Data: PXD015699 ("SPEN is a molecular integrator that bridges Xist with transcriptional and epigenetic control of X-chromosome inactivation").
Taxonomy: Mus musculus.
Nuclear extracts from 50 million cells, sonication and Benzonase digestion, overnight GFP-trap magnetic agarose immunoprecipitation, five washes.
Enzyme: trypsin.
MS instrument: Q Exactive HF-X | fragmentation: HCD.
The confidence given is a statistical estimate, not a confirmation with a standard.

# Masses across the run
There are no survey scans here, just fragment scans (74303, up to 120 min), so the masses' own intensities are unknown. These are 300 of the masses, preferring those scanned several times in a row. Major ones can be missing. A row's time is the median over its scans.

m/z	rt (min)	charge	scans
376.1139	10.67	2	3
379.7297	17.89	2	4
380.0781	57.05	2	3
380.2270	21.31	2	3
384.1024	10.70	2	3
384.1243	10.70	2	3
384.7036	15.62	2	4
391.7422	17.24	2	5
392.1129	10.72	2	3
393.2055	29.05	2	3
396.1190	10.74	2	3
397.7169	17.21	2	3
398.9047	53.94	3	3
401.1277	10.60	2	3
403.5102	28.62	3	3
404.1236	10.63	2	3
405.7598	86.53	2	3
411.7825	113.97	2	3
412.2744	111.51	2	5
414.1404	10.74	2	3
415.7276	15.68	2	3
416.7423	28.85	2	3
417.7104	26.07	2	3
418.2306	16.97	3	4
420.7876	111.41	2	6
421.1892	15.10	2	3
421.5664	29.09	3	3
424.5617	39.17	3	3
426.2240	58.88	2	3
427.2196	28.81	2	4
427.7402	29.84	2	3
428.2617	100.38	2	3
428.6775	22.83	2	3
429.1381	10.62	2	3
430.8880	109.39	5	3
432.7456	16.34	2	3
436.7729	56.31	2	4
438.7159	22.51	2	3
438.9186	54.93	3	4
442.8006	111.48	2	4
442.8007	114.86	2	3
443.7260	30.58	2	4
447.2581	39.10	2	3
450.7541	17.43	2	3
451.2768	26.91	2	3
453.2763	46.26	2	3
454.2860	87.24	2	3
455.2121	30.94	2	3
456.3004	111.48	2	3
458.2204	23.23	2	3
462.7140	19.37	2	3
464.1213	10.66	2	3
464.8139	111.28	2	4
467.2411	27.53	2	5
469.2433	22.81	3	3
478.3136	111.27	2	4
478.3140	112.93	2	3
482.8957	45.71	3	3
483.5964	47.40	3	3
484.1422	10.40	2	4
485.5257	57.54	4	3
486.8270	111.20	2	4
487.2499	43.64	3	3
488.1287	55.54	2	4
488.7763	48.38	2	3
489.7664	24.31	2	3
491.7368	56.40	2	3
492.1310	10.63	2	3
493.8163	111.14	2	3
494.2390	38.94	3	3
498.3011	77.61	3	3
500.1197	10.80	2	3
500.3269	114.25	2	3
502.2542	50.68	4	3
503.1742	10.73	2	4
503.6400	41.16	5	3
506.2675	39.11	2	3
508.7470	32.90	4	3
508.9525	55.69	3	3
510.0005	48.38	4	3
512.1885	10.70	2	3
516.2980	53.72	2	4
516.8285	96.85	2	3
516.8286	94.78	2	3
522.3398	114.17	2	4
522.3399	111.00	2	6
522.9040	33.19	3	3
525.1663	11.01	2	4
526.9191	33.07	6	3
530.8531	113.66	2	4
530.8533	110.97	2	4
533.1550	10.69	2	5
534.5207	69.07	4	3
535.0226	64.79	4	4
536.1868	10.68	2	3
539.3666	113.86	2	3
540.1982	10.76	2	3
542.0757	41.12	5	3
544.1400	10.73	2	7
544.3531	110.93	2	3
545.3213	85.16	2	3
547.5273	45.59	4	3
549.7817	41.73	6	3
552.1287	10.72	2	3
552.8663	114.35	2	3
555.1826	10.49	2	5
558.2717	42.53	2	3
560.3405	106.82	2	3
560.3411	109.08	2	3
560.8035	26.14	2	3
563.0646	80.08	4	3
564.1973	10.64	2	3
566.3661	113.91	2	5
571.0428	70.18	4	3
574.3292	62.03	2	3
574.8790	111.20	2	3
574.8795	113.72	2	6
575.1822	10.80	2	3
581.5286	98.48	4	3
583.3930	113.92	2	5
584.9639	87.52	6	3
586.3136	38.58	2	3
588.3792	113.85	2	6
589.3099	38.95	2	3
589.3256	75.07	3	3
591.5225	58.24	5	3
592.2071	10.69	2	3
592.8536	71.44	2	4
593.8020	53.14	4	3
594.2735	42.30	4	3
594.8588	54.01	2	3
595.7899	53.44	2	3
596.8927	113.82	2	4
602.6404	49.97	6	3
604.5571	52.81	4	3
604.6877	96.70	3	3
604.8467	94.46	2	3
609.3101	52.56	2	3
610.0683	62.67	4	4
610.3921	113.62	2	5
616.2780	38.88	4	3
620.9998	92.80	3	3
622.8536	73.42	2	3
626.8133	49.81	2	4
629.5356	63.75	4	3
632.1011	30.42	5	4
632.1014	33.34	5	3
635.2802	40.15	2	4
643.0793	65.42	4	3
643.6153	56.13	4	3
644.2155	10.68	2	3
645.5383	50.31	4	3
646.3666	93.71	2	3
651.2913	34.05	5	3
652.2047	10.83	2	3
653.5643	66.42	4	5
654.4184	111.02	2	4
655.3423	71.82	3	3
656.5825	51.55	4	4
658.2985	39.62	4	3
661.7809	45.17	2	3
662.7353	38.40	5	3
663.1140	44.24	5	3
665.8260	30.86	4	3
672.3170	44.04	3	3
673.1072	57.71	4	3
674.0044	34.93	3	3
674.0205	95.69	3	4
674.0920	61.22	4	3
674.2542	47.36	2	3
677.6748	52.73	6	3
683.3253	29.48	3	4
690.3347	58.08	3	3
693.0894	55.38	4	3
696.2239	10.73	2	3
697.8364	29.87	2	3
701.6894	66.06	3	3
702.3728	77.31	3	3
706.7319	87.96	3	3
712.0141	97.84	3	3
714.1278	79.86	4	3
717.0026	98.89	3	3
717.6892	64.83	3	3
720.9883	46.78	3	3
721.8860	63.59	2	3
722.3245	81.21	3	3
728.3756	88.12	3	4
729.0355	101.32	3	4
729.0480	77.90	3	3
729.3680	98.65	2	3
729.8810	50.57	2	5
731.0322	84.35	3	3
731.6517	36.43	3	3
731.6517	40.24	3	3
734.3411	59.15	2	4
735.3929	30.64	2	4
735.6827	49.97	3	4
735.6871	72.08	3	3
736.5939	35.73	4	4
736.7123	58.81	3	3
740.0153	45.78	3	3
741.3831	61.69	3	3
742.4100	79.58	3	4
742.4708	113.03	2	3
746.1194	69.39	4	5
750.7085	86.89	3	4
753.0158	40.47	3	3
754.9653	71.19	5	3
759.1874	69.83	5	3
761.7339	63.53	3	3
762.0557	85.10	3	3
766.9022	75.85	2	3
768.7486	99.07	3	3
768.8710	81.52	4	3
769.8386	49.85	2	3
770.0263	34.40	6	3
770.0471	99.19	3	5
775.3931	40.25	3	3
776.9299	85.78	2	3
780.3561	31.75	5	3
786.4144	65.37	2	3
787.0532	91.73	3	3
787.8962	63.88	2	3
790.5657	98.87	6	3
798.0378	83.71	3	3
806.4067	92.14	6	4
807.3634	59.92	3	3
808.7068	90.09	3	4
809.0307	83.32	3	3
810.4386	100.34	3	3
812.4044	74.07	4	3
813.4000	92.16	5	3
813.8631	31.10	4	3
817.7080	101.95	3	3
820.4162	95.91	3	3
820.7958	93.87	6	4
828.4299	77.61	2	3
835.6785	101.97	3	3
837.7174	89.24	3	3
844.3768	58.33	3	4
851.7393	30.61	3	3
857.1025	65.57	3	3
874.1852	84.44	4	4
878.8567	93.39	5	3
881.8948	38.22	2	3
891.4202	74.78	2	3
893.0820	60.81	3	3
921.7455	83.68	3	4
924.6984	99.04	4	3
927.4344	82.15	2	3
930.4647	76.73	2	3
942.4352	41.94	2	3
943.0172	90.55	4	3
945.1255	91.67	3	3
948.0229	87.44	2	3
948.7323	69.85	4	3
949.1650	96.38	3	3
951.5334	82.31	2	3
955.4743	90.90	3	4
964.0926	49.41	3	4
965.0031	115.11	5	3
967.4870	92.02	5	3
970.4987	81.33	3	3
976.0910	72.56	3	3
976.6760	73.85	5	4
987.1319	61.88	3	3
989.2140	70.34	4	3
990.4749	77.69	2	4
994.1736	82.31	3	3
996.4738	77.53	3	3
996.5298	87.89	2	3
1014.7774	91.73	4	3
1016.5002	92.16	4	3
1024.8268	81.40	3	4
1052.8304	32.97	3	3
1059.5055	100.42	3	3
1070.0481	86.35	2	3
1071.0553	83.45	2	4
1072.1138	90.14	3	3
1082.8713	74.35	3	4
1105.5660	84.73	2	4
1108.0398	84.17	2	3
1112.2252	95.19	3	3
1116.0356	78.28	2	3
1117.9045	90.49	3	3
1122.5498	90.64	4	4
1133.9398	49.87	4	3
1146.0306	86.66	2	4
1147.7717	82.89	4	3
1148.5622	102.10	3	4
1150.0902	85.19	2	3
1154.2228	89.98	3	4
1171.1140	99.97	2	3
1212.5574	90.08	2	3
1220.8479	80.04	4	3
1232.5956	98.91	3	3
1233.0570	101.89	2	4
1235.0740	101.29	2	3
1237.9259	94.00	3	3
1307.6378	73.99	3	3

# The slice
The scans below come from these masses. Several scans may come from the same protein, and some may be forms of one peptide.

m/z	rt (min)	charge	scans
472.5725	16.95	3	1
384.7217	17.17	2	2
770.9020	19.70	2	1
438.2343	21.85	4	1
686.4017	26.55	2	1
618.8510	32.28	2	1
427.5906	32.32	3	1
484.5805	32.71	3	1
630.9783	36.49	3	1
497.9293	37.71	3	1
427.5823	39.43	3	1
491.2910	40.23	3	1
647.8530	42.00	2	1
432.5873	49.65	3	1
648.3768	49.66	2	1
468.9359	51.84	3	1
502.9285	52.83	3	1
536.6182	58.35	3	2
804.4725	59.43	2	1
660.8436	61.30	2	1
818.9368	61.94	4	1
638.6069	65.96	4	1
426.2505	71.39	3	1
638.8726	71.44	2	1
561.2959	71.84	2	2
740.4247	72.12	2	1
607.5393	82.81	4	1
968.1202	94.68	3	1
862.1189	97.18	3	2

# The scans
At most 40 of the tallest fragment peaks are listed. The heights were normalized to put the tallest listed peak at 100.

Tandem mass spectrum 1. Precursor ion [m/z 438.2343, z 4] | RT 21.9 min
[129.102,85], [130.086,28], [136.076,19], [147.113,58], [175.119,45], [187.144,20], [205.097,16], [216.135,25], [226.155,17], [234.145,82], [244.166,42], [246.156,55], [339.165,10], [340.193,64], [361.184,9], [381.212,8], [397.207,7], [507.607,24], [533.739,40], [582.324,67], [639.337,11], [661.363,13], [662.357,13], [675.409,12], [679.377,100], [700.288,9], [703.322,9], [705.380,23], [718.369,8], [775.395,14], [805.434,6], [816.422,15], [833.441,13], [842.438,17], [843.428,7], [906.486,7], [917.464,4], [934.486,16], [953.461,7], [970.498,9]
Likeliest peptide: TQSRPGGHLHPPGPSPK
Confidence: 0.90
From: Protein Wiz (Wiz, O88286)
Annotated peaks:
y1	147.113
y2	244.166
y6	582.324
y7	679.377
y7 2+	340.193
y13 2+	639.337
y15 3+	507.607
b9	934.486
y1-H2O	129.102
y1-NH3	130.086
y2-H2O	226.155
y7-H2O	661.363
y7-NH3	662.357
b9-NH3	917.464
a9	906.486
internal-PGPS	339.165

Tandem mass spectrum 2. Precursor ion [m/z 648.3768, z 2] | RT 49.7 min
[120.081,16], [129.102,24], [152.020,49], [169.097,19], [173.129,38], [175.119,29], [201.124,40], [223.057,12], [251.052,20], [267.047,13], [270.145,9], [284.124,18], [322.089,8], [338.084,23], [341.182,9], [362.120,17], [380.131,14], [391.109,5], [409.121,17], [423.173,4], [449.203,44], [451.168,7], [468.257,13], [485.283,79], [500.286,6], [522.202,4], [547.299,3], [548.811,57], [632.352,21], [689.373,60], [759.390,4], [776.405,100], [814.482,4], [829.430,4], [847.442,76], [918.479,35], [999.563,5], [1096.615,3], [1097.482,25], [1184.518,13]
Likeliest peptide: KAPPLLEGAPFR
Confidence: 0.90
From: Transcription initiation factor TFIID subunit 6 (Taf6, Q62311)
Annotated peaks:
y1	175.119
y5	547.299
y9	999.563
y9 2+	500.286
y10	1096.615
y10 2+	548.811
imm(F)	120.081

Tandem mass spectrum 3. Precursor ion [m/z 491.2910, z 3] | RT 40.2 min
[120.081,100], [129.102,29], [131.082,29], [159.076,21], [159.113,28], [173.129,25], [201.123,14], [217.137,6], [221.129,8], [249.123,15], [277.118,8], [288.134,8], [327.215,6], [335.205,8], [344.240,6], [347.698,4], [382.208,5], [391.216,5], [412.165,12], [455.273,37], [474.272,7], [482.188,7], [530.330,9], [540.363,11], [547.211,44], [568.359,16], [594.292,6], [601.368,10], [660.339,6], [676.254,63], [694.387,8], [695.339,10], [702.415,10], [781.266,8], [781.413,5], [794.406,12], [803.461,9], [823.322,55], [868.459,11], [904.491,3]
Likeliest peptide: RGLQITTTAAQIAK
Confidence: 0.99
From: Adenomatous polyposis coli protein (Apc, Q61315)
Annotated peaks:
y5	530.330
y6	601.368
y7	702.415
y8	803.461
b3	327.215
b4	455.273
b5	568.359
b6 2+	335.205
y1-H2O	129.102
y2-NH3	201.123
a5	540.363

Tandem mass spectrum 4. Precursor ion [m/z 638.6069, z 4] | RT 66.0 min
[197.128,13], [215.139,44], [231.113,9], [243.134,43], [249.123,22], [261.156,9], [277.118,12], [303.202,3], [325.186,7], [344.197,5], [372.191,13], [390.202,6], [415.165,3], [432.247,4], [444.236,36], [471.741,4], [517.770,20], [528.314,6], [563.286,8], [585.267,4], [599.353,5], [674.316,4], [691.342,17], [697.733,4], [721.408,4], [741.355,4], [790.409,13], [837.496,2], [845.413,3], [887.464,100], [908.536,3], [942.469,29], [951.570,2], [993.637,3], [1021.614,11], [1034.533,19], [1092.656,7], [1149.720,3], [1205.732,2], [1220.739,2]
Likeliest peptide: EFLAGAARPGLLTLAKPMDAPAVNK
Confidence: 0.90
From: Protein Wiz (Wiz, O88286)
Annotated peaks:
y2	261.156
y5	528.314
y6	599.353
y8	845.413
y9	942.469
y9 2+	471.741
y21 3+	697.733
y22 3+	721.408
b2	277.118
b3	390.202
b3-H2O	372.191
a2	249.123
internal-PMDA	415.165

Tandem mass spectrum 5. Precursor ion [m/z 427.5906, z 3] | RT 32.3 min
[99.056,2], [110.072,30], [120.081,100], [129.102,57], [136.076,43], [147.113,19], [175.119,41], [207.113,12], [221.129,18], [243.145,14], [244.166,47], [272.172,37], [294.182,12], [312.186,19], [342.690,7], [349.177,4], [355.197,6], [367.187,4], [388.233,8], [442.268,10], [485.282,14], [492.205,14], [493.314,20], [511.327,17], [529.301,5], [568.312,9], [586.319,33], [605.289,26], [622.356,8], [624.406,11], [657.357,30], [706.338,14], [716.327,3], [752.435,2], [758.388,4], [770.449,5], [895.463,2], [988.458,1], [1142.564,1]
Likeliest peptide: KAPLTLAGSPTPK
Confidence: 0.99
From: Protein Wiz (Wiz, O88286)
Annotated peaks:
y1	147.113
y2	244.166
y4	442.268
y5	529.301
y6	586.319
y7	657.357
y8	770.449
b5	511.327
b6	624.406
y1-H2O	129.102
y6-H2O	568.312
y8-H2O	752.435
b5-H2O	493.314

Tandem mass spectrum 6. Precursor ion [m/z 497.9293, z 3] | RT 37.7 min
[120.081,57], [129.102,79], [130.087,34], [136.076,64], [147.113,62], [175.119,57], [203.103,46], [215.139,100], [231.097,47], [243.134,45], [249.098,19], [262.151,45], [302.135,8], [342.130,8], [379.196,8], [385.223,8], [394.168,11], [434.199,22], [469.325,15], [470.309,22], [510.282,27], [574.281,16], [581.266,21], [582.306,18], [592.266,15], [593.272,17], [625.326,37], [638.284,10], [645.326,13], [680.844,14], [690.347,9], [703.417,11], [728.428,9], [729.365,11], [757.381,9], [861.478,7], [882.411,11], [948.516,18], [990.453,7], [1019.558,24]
Likeliest peptide: LETEASNMKEVLK
Confidence: 0.90
From: Adenomatous polyposis coli protein (Apc, Q61315)
Annotated peaks:
y1	147.113
y7	861.478
y8	948.516
y9	1019.558
y9 2+	510.282
y11 2+	625.326
b2	243.134
y1-H2O	129.102
y1-NH3	130.087
y12-H2O 2+	680.844
a2	215.139
internal-TEA	302.135

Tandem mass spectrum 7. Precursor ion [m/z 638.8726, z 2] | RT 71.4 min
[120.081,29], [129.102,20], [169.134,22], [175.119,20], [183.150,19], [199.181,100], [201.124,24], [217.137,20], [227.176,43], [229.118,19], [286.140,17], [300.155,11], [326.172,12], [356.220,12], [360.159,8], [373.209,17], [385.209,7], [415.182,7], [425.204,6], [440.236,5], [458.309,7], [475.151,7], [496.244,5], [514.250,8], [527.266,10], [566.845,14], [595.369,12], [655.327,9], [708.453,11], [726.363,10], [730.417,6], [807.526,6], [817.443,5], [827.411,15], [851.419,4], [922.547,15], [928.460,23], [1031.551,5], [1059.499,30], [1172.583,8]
Likeliest peptide: GSPIDVLHGLIR
Confidence: 0.90
From: a variant or close relative of Protein Wiz (Wiz, O88286)
Annotated peaks:
y1	175.119
y4	458.309
y5	595.369
y6	708.453
y7	807.526
y8	922.547
y10 2+	566.845

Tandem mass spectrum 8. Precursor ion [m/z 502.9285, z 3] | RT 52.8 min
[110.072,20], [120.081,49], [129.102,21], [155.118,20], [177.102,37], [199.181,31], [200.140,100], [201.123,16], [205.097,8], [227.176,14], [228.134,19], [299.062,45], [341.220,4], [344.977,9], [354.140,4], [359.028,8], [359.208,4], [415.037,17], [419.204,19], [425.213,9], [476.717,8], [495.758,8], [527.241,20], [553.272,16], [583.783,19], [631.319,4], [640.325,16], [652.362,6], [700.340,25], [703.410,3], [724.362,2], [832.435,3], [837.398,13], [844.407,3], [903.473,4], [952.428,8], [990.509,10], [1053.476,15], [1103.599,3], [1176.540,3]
Likeliest peptide: NILLTDHFQYSR
Confidence: 0.99
From: Solute carrier family 35 member E1 (Slc35e1, Q8CD26)
Annotated peaks:
y3	425.213
y4	553.272
y5	700.340
y6	837.398
y6 2+	419.204
y7	952.428
y7 2+	476.717
y8	1053.476
y8 2+	527.241
y9 2+	583.783
y10 2+	640.325
b2	228.134
b3	341.220
y10-H2O 2+	631.319
b6-H2O	652.362
a2	200.140
internal-IL-CO	199.181
internal-IL	227.176
internal-TDH	354.140
imm(H)	110.072
imm(F)	120.081

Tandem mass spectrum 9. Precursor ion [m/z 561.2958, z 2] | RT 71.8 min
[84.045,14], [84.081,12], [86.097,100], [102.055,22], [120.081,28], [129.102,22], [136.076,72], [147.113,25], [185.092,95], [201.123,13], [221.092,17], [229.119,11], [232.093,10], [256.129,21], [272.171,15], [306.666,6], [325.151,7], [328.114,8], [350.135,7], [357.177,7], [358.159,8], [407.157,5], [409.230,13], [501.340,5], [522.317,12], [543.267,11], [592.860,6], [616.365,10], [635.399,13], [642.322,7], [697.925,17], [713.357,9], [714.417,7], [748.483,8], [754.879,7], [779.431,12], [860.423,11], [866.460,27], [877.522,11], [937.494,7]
Likeliest peptide: [Acetyl]-AAASYDQLLK
Confidence: 0.99
From: Adenomatous polyposis coli protein (Apc, Q61315)
Annotated peaks:
y1	147.113
y4	501.340
y5	616.365
y6	779.431
y7	866.460
y8	937.494
b2	185.092
b3	256.129
y1-H2O	129.102
b4-H2O	325.151
internal-DQL	357.177
internal-YDQ	407.157
imm(Q-NH3)	84.045
imm(K-NH3)	84.081
imm(L/I)	86.097
imm(Y)	136.076

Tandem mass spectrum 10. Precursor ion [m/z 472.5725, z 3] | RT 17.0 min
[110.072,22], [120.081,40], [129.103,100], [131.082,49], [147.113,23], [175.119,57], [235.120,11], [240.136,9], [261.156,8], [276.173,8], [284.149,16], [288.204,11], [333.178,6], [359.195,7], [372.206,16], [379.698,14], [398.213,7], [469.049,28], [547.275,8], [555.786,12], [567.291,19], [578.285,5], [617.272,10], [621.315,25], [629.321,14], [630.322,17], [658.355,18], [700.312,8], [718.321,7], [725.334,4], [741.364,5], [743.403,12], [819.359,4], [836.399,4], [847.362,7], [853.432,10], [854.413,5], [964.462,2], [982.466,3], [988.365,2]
Likeliest peptide: SAFKEPSRDHNK
Confidence: 0.99
From: Protein AF-9 (Mllt3, A2AM29)
Annotated peaks:
y1	147.113
y2	261.156
y2 2+	131.082
y3	398.213
y7	853.432
y8	982.466
y9 2+	555.786
y10 2+	629.321
b10 2+	578.285
y1-H2O	129.103
y7-NH3	836.399
y8-H2O	964.462
y9-NH3 2+	547.275
imm(H)	110.072
imm(F)	120.081

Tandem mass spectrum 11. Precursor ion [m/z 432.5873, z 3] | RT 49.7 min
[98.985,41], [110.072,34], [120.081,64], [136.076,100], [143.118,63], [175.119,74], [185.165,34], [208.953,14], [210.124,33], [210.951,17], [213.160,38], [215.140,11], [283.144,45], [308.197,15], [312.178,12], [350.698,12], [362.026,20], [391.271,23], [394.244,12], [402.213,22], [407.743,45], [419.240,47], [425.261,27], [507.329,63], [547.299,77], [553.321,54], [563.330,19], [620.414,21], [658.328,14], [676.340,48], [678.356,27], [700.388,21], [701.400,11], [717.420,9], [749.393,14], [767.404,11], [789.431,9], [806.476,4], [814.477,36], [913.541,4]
Likeliest peptide: KAPPLLEGAPFR
Confidence: 0.99
From: Transcription initiation factor TFIID subunit 6 (Taf6, Q62311)
Annotated peaks:
y1	175.119
y3	419.240
y3 2+	210.124
y5	547.299
y6	676.340
y7	789.431
b4	394.244
b5	507.329
b6	620.414
b8	806.476
y3-NH3	402.213
y6-H2O	658.328
internal-PPL	308.197
imm(F)	120.081

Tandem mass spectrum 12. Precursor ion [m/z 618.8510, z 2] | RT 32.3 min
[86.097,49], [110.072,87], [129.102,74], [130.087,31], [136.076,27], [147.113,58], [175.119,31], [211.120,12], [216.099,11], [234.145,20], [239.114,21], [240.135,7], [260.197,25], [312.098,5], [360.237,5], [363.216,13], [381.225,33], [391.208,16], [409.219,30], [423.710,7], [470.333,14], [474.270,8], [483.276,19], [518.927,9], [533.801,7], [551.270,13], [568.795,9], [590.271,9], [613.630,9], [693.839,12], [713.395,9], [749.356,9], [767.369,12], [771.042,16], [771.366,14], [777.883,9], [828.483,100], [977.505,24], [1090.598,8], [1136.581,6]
Likeliest peptide: GLTHPSSSPLLK
Confidence: 0.99
From: Protein Wiz (Wiz, O88286)
Annotated peaks:
y1	147.113
y2	260.197
y4	470.333
y8	828.483
y9 2+	483.276
y10 2+	533.801
b4	409.219
b8	767.369
b10	977.505
b11	1090.598
y1-H2O	129.102
y1-NH3	130.087
y9-H2O 2+	474.270
b4-H2O	391.208
b8-H2O	749.356
b9-H2O 2+	423.710
a4	381.225
internal-TH-CO	211.120
internal-TH	239.114
imm(L/I)	86.097
imm(H)	110.072

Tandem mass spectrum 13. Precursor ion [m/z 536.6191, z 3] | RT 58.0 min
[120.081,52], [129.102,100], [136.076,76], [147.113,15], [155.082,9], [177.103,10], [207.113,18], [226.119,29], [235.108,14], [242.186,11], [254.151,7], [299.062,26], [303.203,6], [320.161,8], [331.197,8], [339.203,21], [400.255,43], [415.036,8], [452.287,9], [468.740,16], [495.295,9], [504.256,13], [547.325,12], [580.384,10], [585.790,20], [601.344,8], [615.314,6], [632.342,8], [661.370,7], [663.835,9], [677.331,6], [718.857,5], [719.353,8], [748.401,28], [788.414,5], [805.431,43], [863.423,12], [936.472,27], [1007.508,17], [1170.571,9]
Likeliest peptide: LKEFNLDSNFPGVK
Confidence: 0.99
From: Adenomatous polyposis coli protein (Apc, Q61315)
Annotated peaks:
y1	147.113
y3	303.203
y4	400.255
y5	547.325
y6	661.370
y7	748.401
y8	863.423
b2	242.186
b5	632.342
y1-H2O	129.102
b5-NH3	615.314
internal-PGV	254.151
imm(F)	120.081

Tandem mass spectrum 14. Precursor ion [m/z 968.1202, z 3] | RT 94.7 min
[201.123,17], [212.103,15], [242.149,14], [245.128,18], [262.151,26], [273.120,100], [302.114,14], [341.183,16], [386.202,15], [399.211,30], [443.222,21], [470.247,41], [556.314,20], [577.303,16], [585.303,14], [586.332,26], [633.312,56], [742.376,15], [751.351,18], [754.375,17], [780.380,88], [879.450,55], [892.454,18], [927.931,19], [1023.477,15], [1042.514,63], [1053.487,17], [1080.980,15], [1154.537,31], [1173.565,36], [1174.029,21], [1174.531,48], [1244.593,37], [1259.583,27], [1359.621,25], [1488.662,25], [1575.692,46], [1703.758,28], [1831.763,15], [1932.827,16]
Likeliest peptide: SGQIGLWDLTQQSEDAMYVFYAHSR
Confidence: 0.99
From: WD repeat-containing protein 76 (Wdr76, A6PWY4)
Annotated peaks:
y2	262.151
y3	399.211
y4	470.247
y5	633.312
y6	780.380
y7	879.450
y8	1042.514
y9	1173.565
y10	1244.593
y11	1359.621
y12	1488.662
y13	1575.692
y14	1703.758
y17 2+	1023.477
y18 2+	1080.980
y19 2+	1174.029
b3	273.120
b4	386.202
b5	443.222
b6	556.314
a3	245.128
internal-QI	242.149
internal-WD	302.114
y19 2+ iso1	1174.531

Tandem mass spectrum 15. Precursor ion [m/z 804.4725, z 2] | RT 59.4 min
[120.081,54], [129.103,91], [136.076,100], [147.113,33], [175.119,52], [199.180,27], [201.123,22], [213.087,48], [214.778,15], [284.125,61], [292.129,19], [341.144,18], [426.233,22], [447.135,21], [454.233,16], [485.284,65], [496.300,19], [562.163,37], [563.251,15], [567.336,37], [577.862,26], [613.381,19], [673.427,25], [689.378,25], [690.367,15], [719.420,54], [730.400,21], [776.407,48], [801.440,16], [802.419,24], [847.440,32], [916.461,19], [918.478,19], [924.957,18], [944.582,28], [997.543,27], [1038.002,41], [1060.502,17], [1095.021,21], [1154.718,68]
Likeliest peptide: GLPDAPLGLTPSLTKK
Confidence: 0.90
From: Protein Wiz (Wiz, O88286)
Annotated peaks:
y1	147.113
y6	673.427
y9	944.582
y11	1154.718
y11 2+	577.862
y12 2+	613.381
y14 2+	719.420
b5	454.233
y1-H2O	129.103
a5	426.233
internal-PDA	284.125

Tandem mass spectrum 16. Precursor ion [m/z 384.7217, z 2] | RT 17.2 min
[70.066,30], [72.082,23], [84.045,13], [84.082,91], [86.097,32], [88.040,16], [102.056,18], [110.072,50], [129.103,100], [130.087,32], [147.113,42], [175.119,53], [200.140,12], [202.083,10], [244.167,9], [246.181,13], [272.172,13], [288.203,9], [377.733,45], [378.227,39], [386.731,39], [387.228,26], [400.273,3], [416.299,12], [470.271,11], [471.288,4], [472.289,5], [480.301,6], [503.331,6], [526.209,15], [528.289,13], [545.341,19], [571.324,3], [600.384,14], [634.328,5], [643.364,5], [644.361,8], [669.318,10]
Likeliest peptide: unknown

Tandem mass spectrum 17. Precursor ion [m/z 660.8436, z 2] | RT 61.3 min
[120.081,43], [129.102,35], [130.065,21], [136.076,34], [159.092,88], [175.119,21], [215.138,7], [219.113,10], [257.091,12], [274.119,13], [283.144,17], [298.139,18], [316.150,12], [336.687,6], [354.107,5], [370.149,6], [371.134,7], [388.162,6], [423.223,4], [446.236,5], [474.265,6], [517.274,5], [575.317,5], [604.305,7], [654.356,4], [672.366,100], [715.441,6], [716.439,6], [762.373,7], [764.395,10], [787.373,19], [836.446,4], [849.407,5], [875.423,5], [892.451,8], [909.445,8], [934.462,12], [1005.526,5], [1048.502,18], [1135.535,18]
Likeliest peptide: DSLLQAQAAFEK
Confidence: 0.90
From: Tonsoku-like protein (Tonsl, Q6NZL6)
Annotated peaks:
y3	423.223
y7	764.395
y8	892.451
y9	1005.526
b3	316.150
y1-H2O	129.102
y8-NH3	875.423
b3-H2O	298.139
imm(F)	120.081
Apparently also in the isolation window: WSNFDPTGLER/2 at m/z 661.31, with y1 175.119, b2 274.119, b3 388.162, y4 474.265, y5 575.317, y6 672.366, y8 934.462, y9 1048.502, y10 1135.535

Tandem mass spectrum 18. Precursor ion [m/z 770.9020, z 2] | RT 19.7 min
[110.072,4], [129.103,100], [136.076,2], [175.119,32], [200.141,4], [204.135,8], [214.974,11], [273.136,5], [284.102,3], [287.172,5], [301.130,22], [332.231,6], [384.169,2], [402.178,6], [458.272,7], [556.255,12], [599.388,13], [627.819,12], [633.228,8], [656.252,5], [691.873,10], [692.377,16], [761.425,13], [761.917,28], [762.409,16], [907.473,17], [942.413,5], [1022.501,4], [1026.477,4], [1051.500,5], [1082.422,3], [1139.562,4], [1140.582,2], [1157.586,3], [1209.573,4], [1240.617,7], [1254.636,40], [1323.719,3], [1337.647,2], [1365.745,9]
Likeliest peptide: SAKPGQEEDGPLKGK
Confidence: 0.90
From: Transcription initiation factor TFIID subunit 6 (Taf6, Q62311)
Annotated peaks:
y2	204.135
y3	332.231
y6	599.388
y11	1157.586
y12	1254.636
y12 2+	627.819
y13 2+	691.873
b3	287.172
b9	942.413
b12	1209.573
b13	1337.647
y1-H2O	129.103
y11-H2O	1139.562
internal-PGQEED	656.252
y13 2+ iso1	692.377

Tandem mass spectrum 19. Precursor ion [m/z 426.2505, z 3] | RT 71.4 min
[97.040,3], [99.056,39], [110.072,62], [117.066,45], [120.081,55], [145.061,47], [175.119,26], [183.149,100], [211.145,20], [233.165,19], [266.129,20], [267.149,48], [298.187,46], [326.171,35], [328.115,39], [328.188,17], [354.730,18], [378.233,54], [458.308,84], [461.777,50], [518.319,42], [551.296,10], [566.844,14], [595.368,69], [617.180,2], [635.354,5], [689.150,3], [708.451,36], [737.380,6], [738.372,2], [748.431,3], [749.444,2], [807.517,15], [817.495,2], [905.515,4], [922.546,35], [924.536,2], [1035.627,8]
Same neutral mass as scan 7, in a different charge state and at about the same time. The peaks in common include scan 7's y1, y4, y5, y6, y7, y8 and y10 2+.
Likeliest peptide: GSPIDVLHGLIR
Confidence: 0.99
From: a variant or close relative of Protein Wiz (Wiz, O88286)
Annotated peaks:
y1	175.119
y4	458.308
y5	595.368
y5 2+	298.187
y6	708.451
y6 2+	354.730
y7	807.517
y8	922.546
y8 2+	461.777
y9	1035.627
y9 2+	518.319
y10 2+	566.844
y10 3+	378.233
b2	145.061
y8-NH3	905.515
a2	117.066
internal-PI-CO	183.149
internal-PI	211.145
internal-PID	326.171
internal-IDV	328.188
imm(H)	110.072

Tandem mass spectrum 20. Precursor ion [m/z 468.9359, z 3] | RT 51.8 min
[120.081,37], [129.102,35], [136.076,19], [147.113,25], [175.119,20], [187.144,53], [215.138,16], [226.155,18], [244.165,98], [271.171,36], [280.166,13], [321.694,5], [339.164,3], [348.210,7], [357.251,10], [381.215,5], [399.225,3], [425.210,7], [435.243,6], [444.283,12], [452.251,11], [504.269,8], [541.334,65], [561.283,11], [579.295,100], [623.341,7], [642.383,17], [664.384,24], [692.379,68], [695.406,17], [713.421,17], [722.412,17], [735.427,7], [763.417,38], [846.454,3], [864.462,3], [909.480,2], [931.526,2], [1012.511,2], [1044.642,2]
Likeliest peptide: K[Dimethyl]MFSGLATPSLPK
Confidence: 0.65
From: Protein Wiz (Wiz, O88286), if the peptide is right
Annotated peaks:
y1	147.113
y2	244.165
y3	357.251
y4	444.283
y5	541.334
y5 2+	271.171
y6	642.383
y6 2+	321.694
y7	713.421
b3	435.243
b5	579.295
b6	692.379
b7	763.417
b8	864.462
y1-H2O	129.102
y2-H2O	226.155
y7-H2O	695.406
y7-H2O 2+	348.210
b2-NH3 2+	136.076
b4-H2O	504.269
b5-H2O	561.283
b8-H2O	846.454
a6	664.384
a7	735.427
internal-TPSL	399.225
imm(F)	120.081

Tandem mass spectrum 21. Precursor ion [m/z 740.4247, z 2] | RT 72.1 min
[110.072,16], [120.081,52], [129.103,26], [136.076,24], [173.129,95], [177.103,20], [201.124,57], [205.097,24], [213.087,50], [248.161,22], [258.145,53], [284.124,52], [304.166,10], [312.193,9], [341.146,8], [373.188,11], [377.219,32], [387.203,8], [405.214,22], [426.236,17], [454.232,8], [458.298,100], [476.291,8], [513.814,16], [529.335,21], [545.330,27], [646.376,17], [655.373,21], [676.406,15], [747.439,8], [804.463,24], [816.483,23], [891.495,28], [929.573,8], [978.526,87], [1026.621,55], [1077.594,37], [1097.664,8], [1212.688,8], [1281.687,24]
Against scan 15, the neutral mass is about 128.10 Da lighter. Shared peaks include scan 15's b5. Shifted by that mass, divided by the ion's charge: that scan's y6 to 545.330 (y5 here), y9 to 816.483 (y8 here), y11 to 1026.621 (y10 here), y11 2+ to 513.814 (y10 2+ here), y14 2+ to 655.373 (y13 2+ here).
Likeliest peptide: GLPDAPLGLTPSLTK
Confidence: 0.98
From: Protein Wiz (Wiz, O88286)
Annotated peaks:
y2	248.161
y5	545.330
y6	646.376
y8	816.483
y9	929.573
y10	1026.621
y10 2+	513.814
y11	1097.664
y12	1212.688
y13 2+	655.373
b5	454.232
y1-H2O	129.103
a5	426.236
Apparently also in the isolation window: SIGFVSSGAFAPLTK/2 at m/z 741.40, with b2 201.124, b3 258.145, b4 405.214, y4 458.298, y5 529.335, y6 676.406, y7 747.439, y8 804.463, y9 891.495, y10 978.526, y11 1077.594, y13 1281.687

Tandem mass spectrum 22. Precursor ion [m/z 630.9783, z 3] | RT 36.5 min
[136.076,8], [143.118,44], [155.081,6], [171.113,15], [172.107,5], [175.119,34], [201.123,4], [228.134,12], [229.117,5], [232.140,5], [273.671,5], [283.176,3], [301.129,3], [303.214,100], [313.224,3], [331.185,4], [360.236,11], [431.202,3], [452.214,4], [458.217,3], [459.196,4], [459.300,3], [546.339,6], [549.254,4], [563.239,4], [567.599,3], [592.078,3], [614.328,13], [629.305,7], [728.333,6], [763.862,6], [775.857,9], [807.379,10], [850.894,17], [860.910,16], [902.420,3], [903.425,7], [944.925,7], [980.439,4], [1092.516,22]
Likeliest peptide: GIGLSAYHPTTENAGTSSK
Confidence: 0.60
From: Adenomatous polyposis coli protein (Apc, Q61315), if the peptide is right
Annotated peaks:
y11	1092.516
y15 2+	775.857
y17 2+	860.910
b2	171.113
b3	228.134
a2	143.118
internal-SAYH	459.196
imm(Y)	136.076

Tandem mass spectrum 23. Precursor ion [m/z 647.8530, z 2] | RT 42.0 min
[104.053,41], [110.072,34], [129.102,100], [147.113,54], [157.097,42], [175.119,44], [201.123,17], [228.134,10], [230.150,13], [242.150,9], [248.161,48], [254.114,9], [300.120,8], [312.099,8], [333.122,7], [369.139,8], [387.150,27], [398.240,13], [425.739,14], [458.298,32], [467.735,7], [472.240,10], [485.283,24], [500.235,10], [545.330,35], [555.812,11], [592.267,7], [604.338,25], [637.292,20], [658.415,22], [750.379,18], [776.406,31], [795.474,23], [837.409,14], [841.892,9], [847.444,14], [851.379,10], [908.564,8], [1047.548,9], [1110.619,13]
Likeliest peptide: SPSDLHISPLTK
Confidence: 0.99
From: Protein Wiz (Wiz, O88286)
Annotated peaks:
y1	147.113
y2	248.161
y4	458.298
y5	545.330
y6	658.415
y7	795.474
y7 2+	398.240
y8	908.564
y10	1110.619
y10 2+	555.812
y11 2+	604.338
b4	387.150
b5	500.235
b6	637.292
b7	750.379
b8	837.409
b9 2+	467.735
b10	1047.548
y1-H2O	129.102
y2-H2O	230.150
b3-H2O	254.114
b4-H2O	369.139
a2	157.097
a5	472.240
internal-IS	201.123
internal-PSD	300.120
imm(H)	110.072

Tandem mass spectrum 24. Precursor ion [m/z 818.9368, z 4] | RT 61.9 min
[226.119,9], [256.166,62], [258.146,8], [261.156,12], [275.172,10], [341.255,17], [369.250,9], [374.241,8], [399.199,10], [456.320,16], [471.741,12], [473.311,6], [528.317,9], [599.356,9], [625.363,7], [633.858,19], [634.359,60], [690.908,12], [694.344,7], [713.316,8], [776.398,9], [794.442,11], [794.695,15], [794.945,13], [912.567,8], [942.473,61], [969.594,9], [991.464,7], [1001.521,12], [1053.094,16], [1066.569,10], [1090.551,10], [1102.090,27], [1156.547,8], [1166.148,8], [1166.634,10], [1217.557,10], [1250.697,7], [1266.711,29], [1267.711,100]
Likeliest peptide: KSNS[Phospho]PKEFLAGAARPGLLTLAKPMDAPAVNK
Confidence: 0.45
Could also be: KS[Phospho]NSPKEFLAGAARPGLLTLAKPMDAPAVNK (prob. 0.10)
The fragments leave the site open.
From: Protein Wiz (Wiz, O88286), if the peptide is right
Annotated peaks (first sequence):
y2	261.156
y5	528.317
y6	599.356
y9	942.473
y9 2+	471.741
b20 2+	1066.569
b21 2+	1102.090
b22 2+	1166.148
b4-H3PO4	399.199
b19-NH3 2+	1001.521
b21-H3PO4 2+	1053.094
prec-H3PO4 4+	794.442
internal-KE	258.146
prec-H3PO4 4+ iso1	794.695
prec-H3PO4 4+ iso2	794.945

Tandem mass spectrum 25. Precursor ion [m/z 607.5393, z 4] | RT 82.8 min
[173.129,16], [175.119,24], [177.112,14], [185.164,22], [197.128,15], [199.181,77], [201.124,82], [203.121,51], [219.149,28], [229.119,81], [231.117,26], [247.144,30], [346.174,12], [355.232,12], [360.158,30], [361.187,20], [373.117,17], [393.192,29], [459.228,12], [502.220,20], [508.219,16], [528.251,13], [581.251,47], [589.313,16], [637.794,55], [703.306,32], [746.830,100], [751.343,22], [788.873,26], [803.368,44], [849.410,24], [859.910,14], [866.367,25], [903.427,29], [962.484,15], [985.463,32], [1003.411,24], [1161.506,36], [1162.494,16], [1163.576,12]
Likeliest peptide: VEMVYSLLSMLGTHDKDDMSR
Confidence: 0.99
From: Adenomatous polyposis coli protein (Apc, Q61315)
Annotated peaks:
y1	175.119
y3	393.192
y4	508.219
y6	751.343
y7	866.367
y8 2+	502.220
y10	1161.506
y10 2+	581.251
y11 2+	637.794
y12 2+	703.306
y13 2+	746.830
y14 2+	803.368
y15 2+	859.910
y16 2+	903.427
b2	229.119
b3	360.158
b4	459.228
a2	201.124
internal-MV-CO	203.121
internal-MV	231.117

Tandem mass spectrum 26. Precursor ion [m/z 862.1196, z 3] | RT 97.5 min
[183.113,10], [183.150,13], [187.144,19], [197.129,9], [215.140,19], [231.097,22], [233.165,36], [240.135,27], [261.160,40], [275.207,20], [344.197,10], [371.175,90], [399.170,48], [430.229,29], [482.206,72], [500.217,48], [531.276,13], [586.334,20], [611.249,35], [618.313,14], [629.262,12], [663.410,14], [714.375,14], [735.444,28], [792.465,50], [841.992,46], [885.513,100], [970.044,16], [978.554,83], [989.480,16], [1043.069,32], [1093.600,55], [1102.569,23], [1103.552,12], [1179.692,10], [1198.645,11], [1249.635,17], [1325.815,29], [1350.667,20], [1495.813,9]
Likeliest peptide: [Gln->pyro-Glu]-QMGVTEWSVNGSPIDTLREILKK
Confidence: 0.90
From: Protein Wiz (Wiz, O88286)
Annotated peaks:
y2	275.207
y11	1325.815
y11 2+	663.410
y13 2+	735.444
y14 2+	792.465
y15 2+	841.992
y16 2+	885.513
y17 2+	978.554
y18 2+	1043.069
y19 2+	1093.600
b4	399.170
b5	500.217
b6	629.262
y17-NH3 2+	970.044
b5-H2O	482.206
b6-H2O	611.249
a4	371.175
internal-TL-CO	187.144
internal-TL-H2O	197.129
internal-TL	215.140
internal-TE	231.097

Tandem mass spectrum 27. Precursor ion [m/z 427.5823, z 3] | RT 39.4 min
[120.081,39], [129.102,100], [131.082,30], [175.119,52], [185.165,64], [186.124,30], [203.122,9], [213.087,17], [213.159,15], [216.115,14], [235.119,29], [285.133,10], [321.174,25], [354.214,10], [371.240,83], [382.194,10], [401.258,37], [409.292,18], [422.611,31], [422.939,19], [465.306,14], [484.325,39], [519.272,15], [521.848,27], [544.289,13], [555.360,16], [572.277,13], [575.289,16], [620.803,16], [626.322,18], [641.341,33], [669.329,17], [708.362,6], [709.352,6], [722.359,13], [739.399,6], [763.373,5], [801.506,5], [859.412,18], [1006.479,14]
Likeliest peptide: GKPDLNTALPVR
Confidence: 0.90
From: Methyl-CpG-binding domain protein 3 (Mbd3, Q9Z2D8)
Annotated peaks:
y1	175.119
y3	371.240
y4	484.325
y5	555.360
b2	186.124
y3-NH3	354.214
b7-H2O	708.362
b7-NH3	709.352

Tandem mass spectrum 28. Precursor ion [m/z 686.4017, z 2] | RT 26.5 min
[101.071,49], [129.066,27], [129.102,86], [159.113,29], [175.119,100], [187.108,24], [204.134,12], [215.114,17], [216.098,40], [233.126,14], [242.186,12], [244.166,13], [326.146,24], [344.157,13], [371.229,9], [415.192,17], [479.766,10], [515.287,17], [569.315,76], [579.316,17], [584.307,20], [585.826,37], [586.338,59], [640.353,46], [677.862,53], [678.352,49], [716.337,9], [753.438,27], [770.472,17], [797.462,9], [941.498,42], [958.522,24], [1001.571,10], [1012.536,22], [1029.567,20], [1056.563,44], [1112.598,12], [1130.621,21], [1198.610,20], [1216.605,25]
Likeliest peptide: KLEQQQKTIQK
Confidence: 0.25
Could also be: LKETQLRNELK (prob. 0.15)
Another sequence also explains some of the peaks.
From: Coiled-coil domain containing 191 (Ccdc191, J3QQ27), if the peptide is right
Annotated peaks (first sequence):
y8	1001.571
y9	1130.621
b2	242.186
b3	371.229
y1-H2O	129.102
y9-H2O	1112.598
imm(Q)	101.071

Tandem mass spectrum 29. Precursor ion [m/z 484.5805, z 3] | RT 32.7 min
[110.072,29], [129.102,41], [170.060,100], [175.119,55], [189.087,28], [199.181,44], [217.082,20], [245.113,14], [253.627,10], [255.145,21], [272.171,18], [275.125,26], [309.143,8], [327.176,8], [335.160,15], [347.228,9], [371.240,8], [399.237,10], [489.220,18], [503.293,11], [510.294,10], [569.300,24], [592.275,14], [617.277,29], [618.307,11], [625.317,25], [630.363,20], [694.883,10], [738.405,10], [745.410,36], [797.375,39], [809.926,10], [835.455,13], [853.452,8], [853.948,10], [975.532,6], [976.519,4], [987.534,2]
Likeliest peptide: HHVDQPIDYSLK
Confidence: 0.99
From: Adenomatous polyposis coli protein (Apc, Q61315)
Annotated peaks:
y3	347.228
y4	510.294
y5	625.317
y6	738.405
y7	835.455
b2	275.125
b4	489.220
b4 2+	245.113
b5	617.277
b5 2+	309.143
y1-H2O	129.102
imm(H)	110.072

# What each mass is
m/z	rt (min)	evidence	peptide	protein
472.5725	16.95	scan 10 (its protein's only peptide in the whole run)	SAFKEPSRDHNK	Mllt3 (rests on one peptide)
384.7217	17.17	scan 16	unlabelled	-
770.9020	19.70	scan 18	SAKPGQEEDGPLKGK	Taf6
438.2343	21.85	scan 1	TQSRPGGHLHPPGPSPK	Wiz
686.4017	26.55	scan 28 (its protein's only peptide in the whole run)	KLEQQQKTIQK (only a guess)	Ccdc191, if the peptide is right (rests on one peptide)
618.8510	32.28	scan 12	GLTHPSSSPLLK	Wiz
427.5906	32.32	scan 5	KAPLTLAGSPTPK	Wiz
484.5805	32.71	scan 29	HHVDQPIDYSLK	Apc
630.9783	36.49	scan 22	GIGLSAYHPTTENAGTSSK (uncertain)	Apc, if the peptide is right
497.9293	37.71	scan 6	LETEASNMKEVLK	Apc
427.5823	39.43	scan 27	GKPDLNTALPVR	Mbd3
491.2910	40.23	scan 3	RGLQITTTAAQIAK	Apc
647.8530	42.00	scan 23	SPSDLHISPLTK	Wiz
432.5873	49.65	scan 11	KAPPLLEGAPFR	Taf6
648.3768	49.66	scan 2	KAPPLLEGAPFR	Taf6
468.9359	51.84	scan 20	K[Dimethyl]MFSGLATPSLPK (uncertain)	Wiz, if the peptide is right
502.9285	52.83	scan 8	NILLTDHFQYSR	Slc35e1
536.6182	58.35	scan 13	LKEFNLDSNFPGVK	Apc
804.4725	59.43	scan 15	GLPDAPLGLTPSLTKK	Wiz
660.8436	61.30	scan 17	DSLLQAQAAFEK	Tonsl
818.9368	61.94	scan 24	KSNS[Phospho]PKEFLAGAARPGLLTLAKPMDAPAVNK (only a guess)	Wiz, if the peptide is right
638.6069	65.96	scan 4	EFLAGAARPGLLTLAKPMDAPAVNK	Wiz
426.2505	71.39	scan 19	GSPIDVLHGLIR	a variant or close relative of Wiz
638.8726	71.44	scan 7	GSPIDVLHGLIR	a variant or close relative of Wiz
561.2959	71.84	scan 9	[Acetyl]-AAASYDQLLK	Apc
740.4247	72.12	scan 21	GLPDAPLGLTPSLTK	Wiz
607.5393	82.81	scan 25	VEMVYSLLSMLGTHDKDDMSR	Apc
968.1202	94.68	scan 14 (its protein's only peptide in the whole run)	SGQIGLWDLTQQSEDAMYVFYAHSR	Wdr76 (rests on one peptide)
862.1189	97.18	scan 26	[Gln->pyro-Glu]-QMGVTEWSVNGSPIDTLREILKK	Wiz

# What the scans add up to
- Scans 1, 4, 5, 7, 12, 15, 19, 21, 23 and 26: 9 peptides of Protein Wiz (Wiz, O88286) or of its close relatives. Scans 20 and 24 may belong here too.
- Scans 2, 11 and 18: 2 peptides of Transcription initiation factor TFIID subunit 6 (Taf6, Q62311). These scans cover residues 167-181 and 196-207 of its 678 residues.
- Scans 3, 6, 9, 13, 25 and 29: 6 peptides of Adenomatous polyposis coli protein (Apc, Q61315). These scans cover residues 2-11, 37-49, 71-84, 310-330, 874-887 and 1170-1181 of its 2845 residues. Scan 22 may belong here too.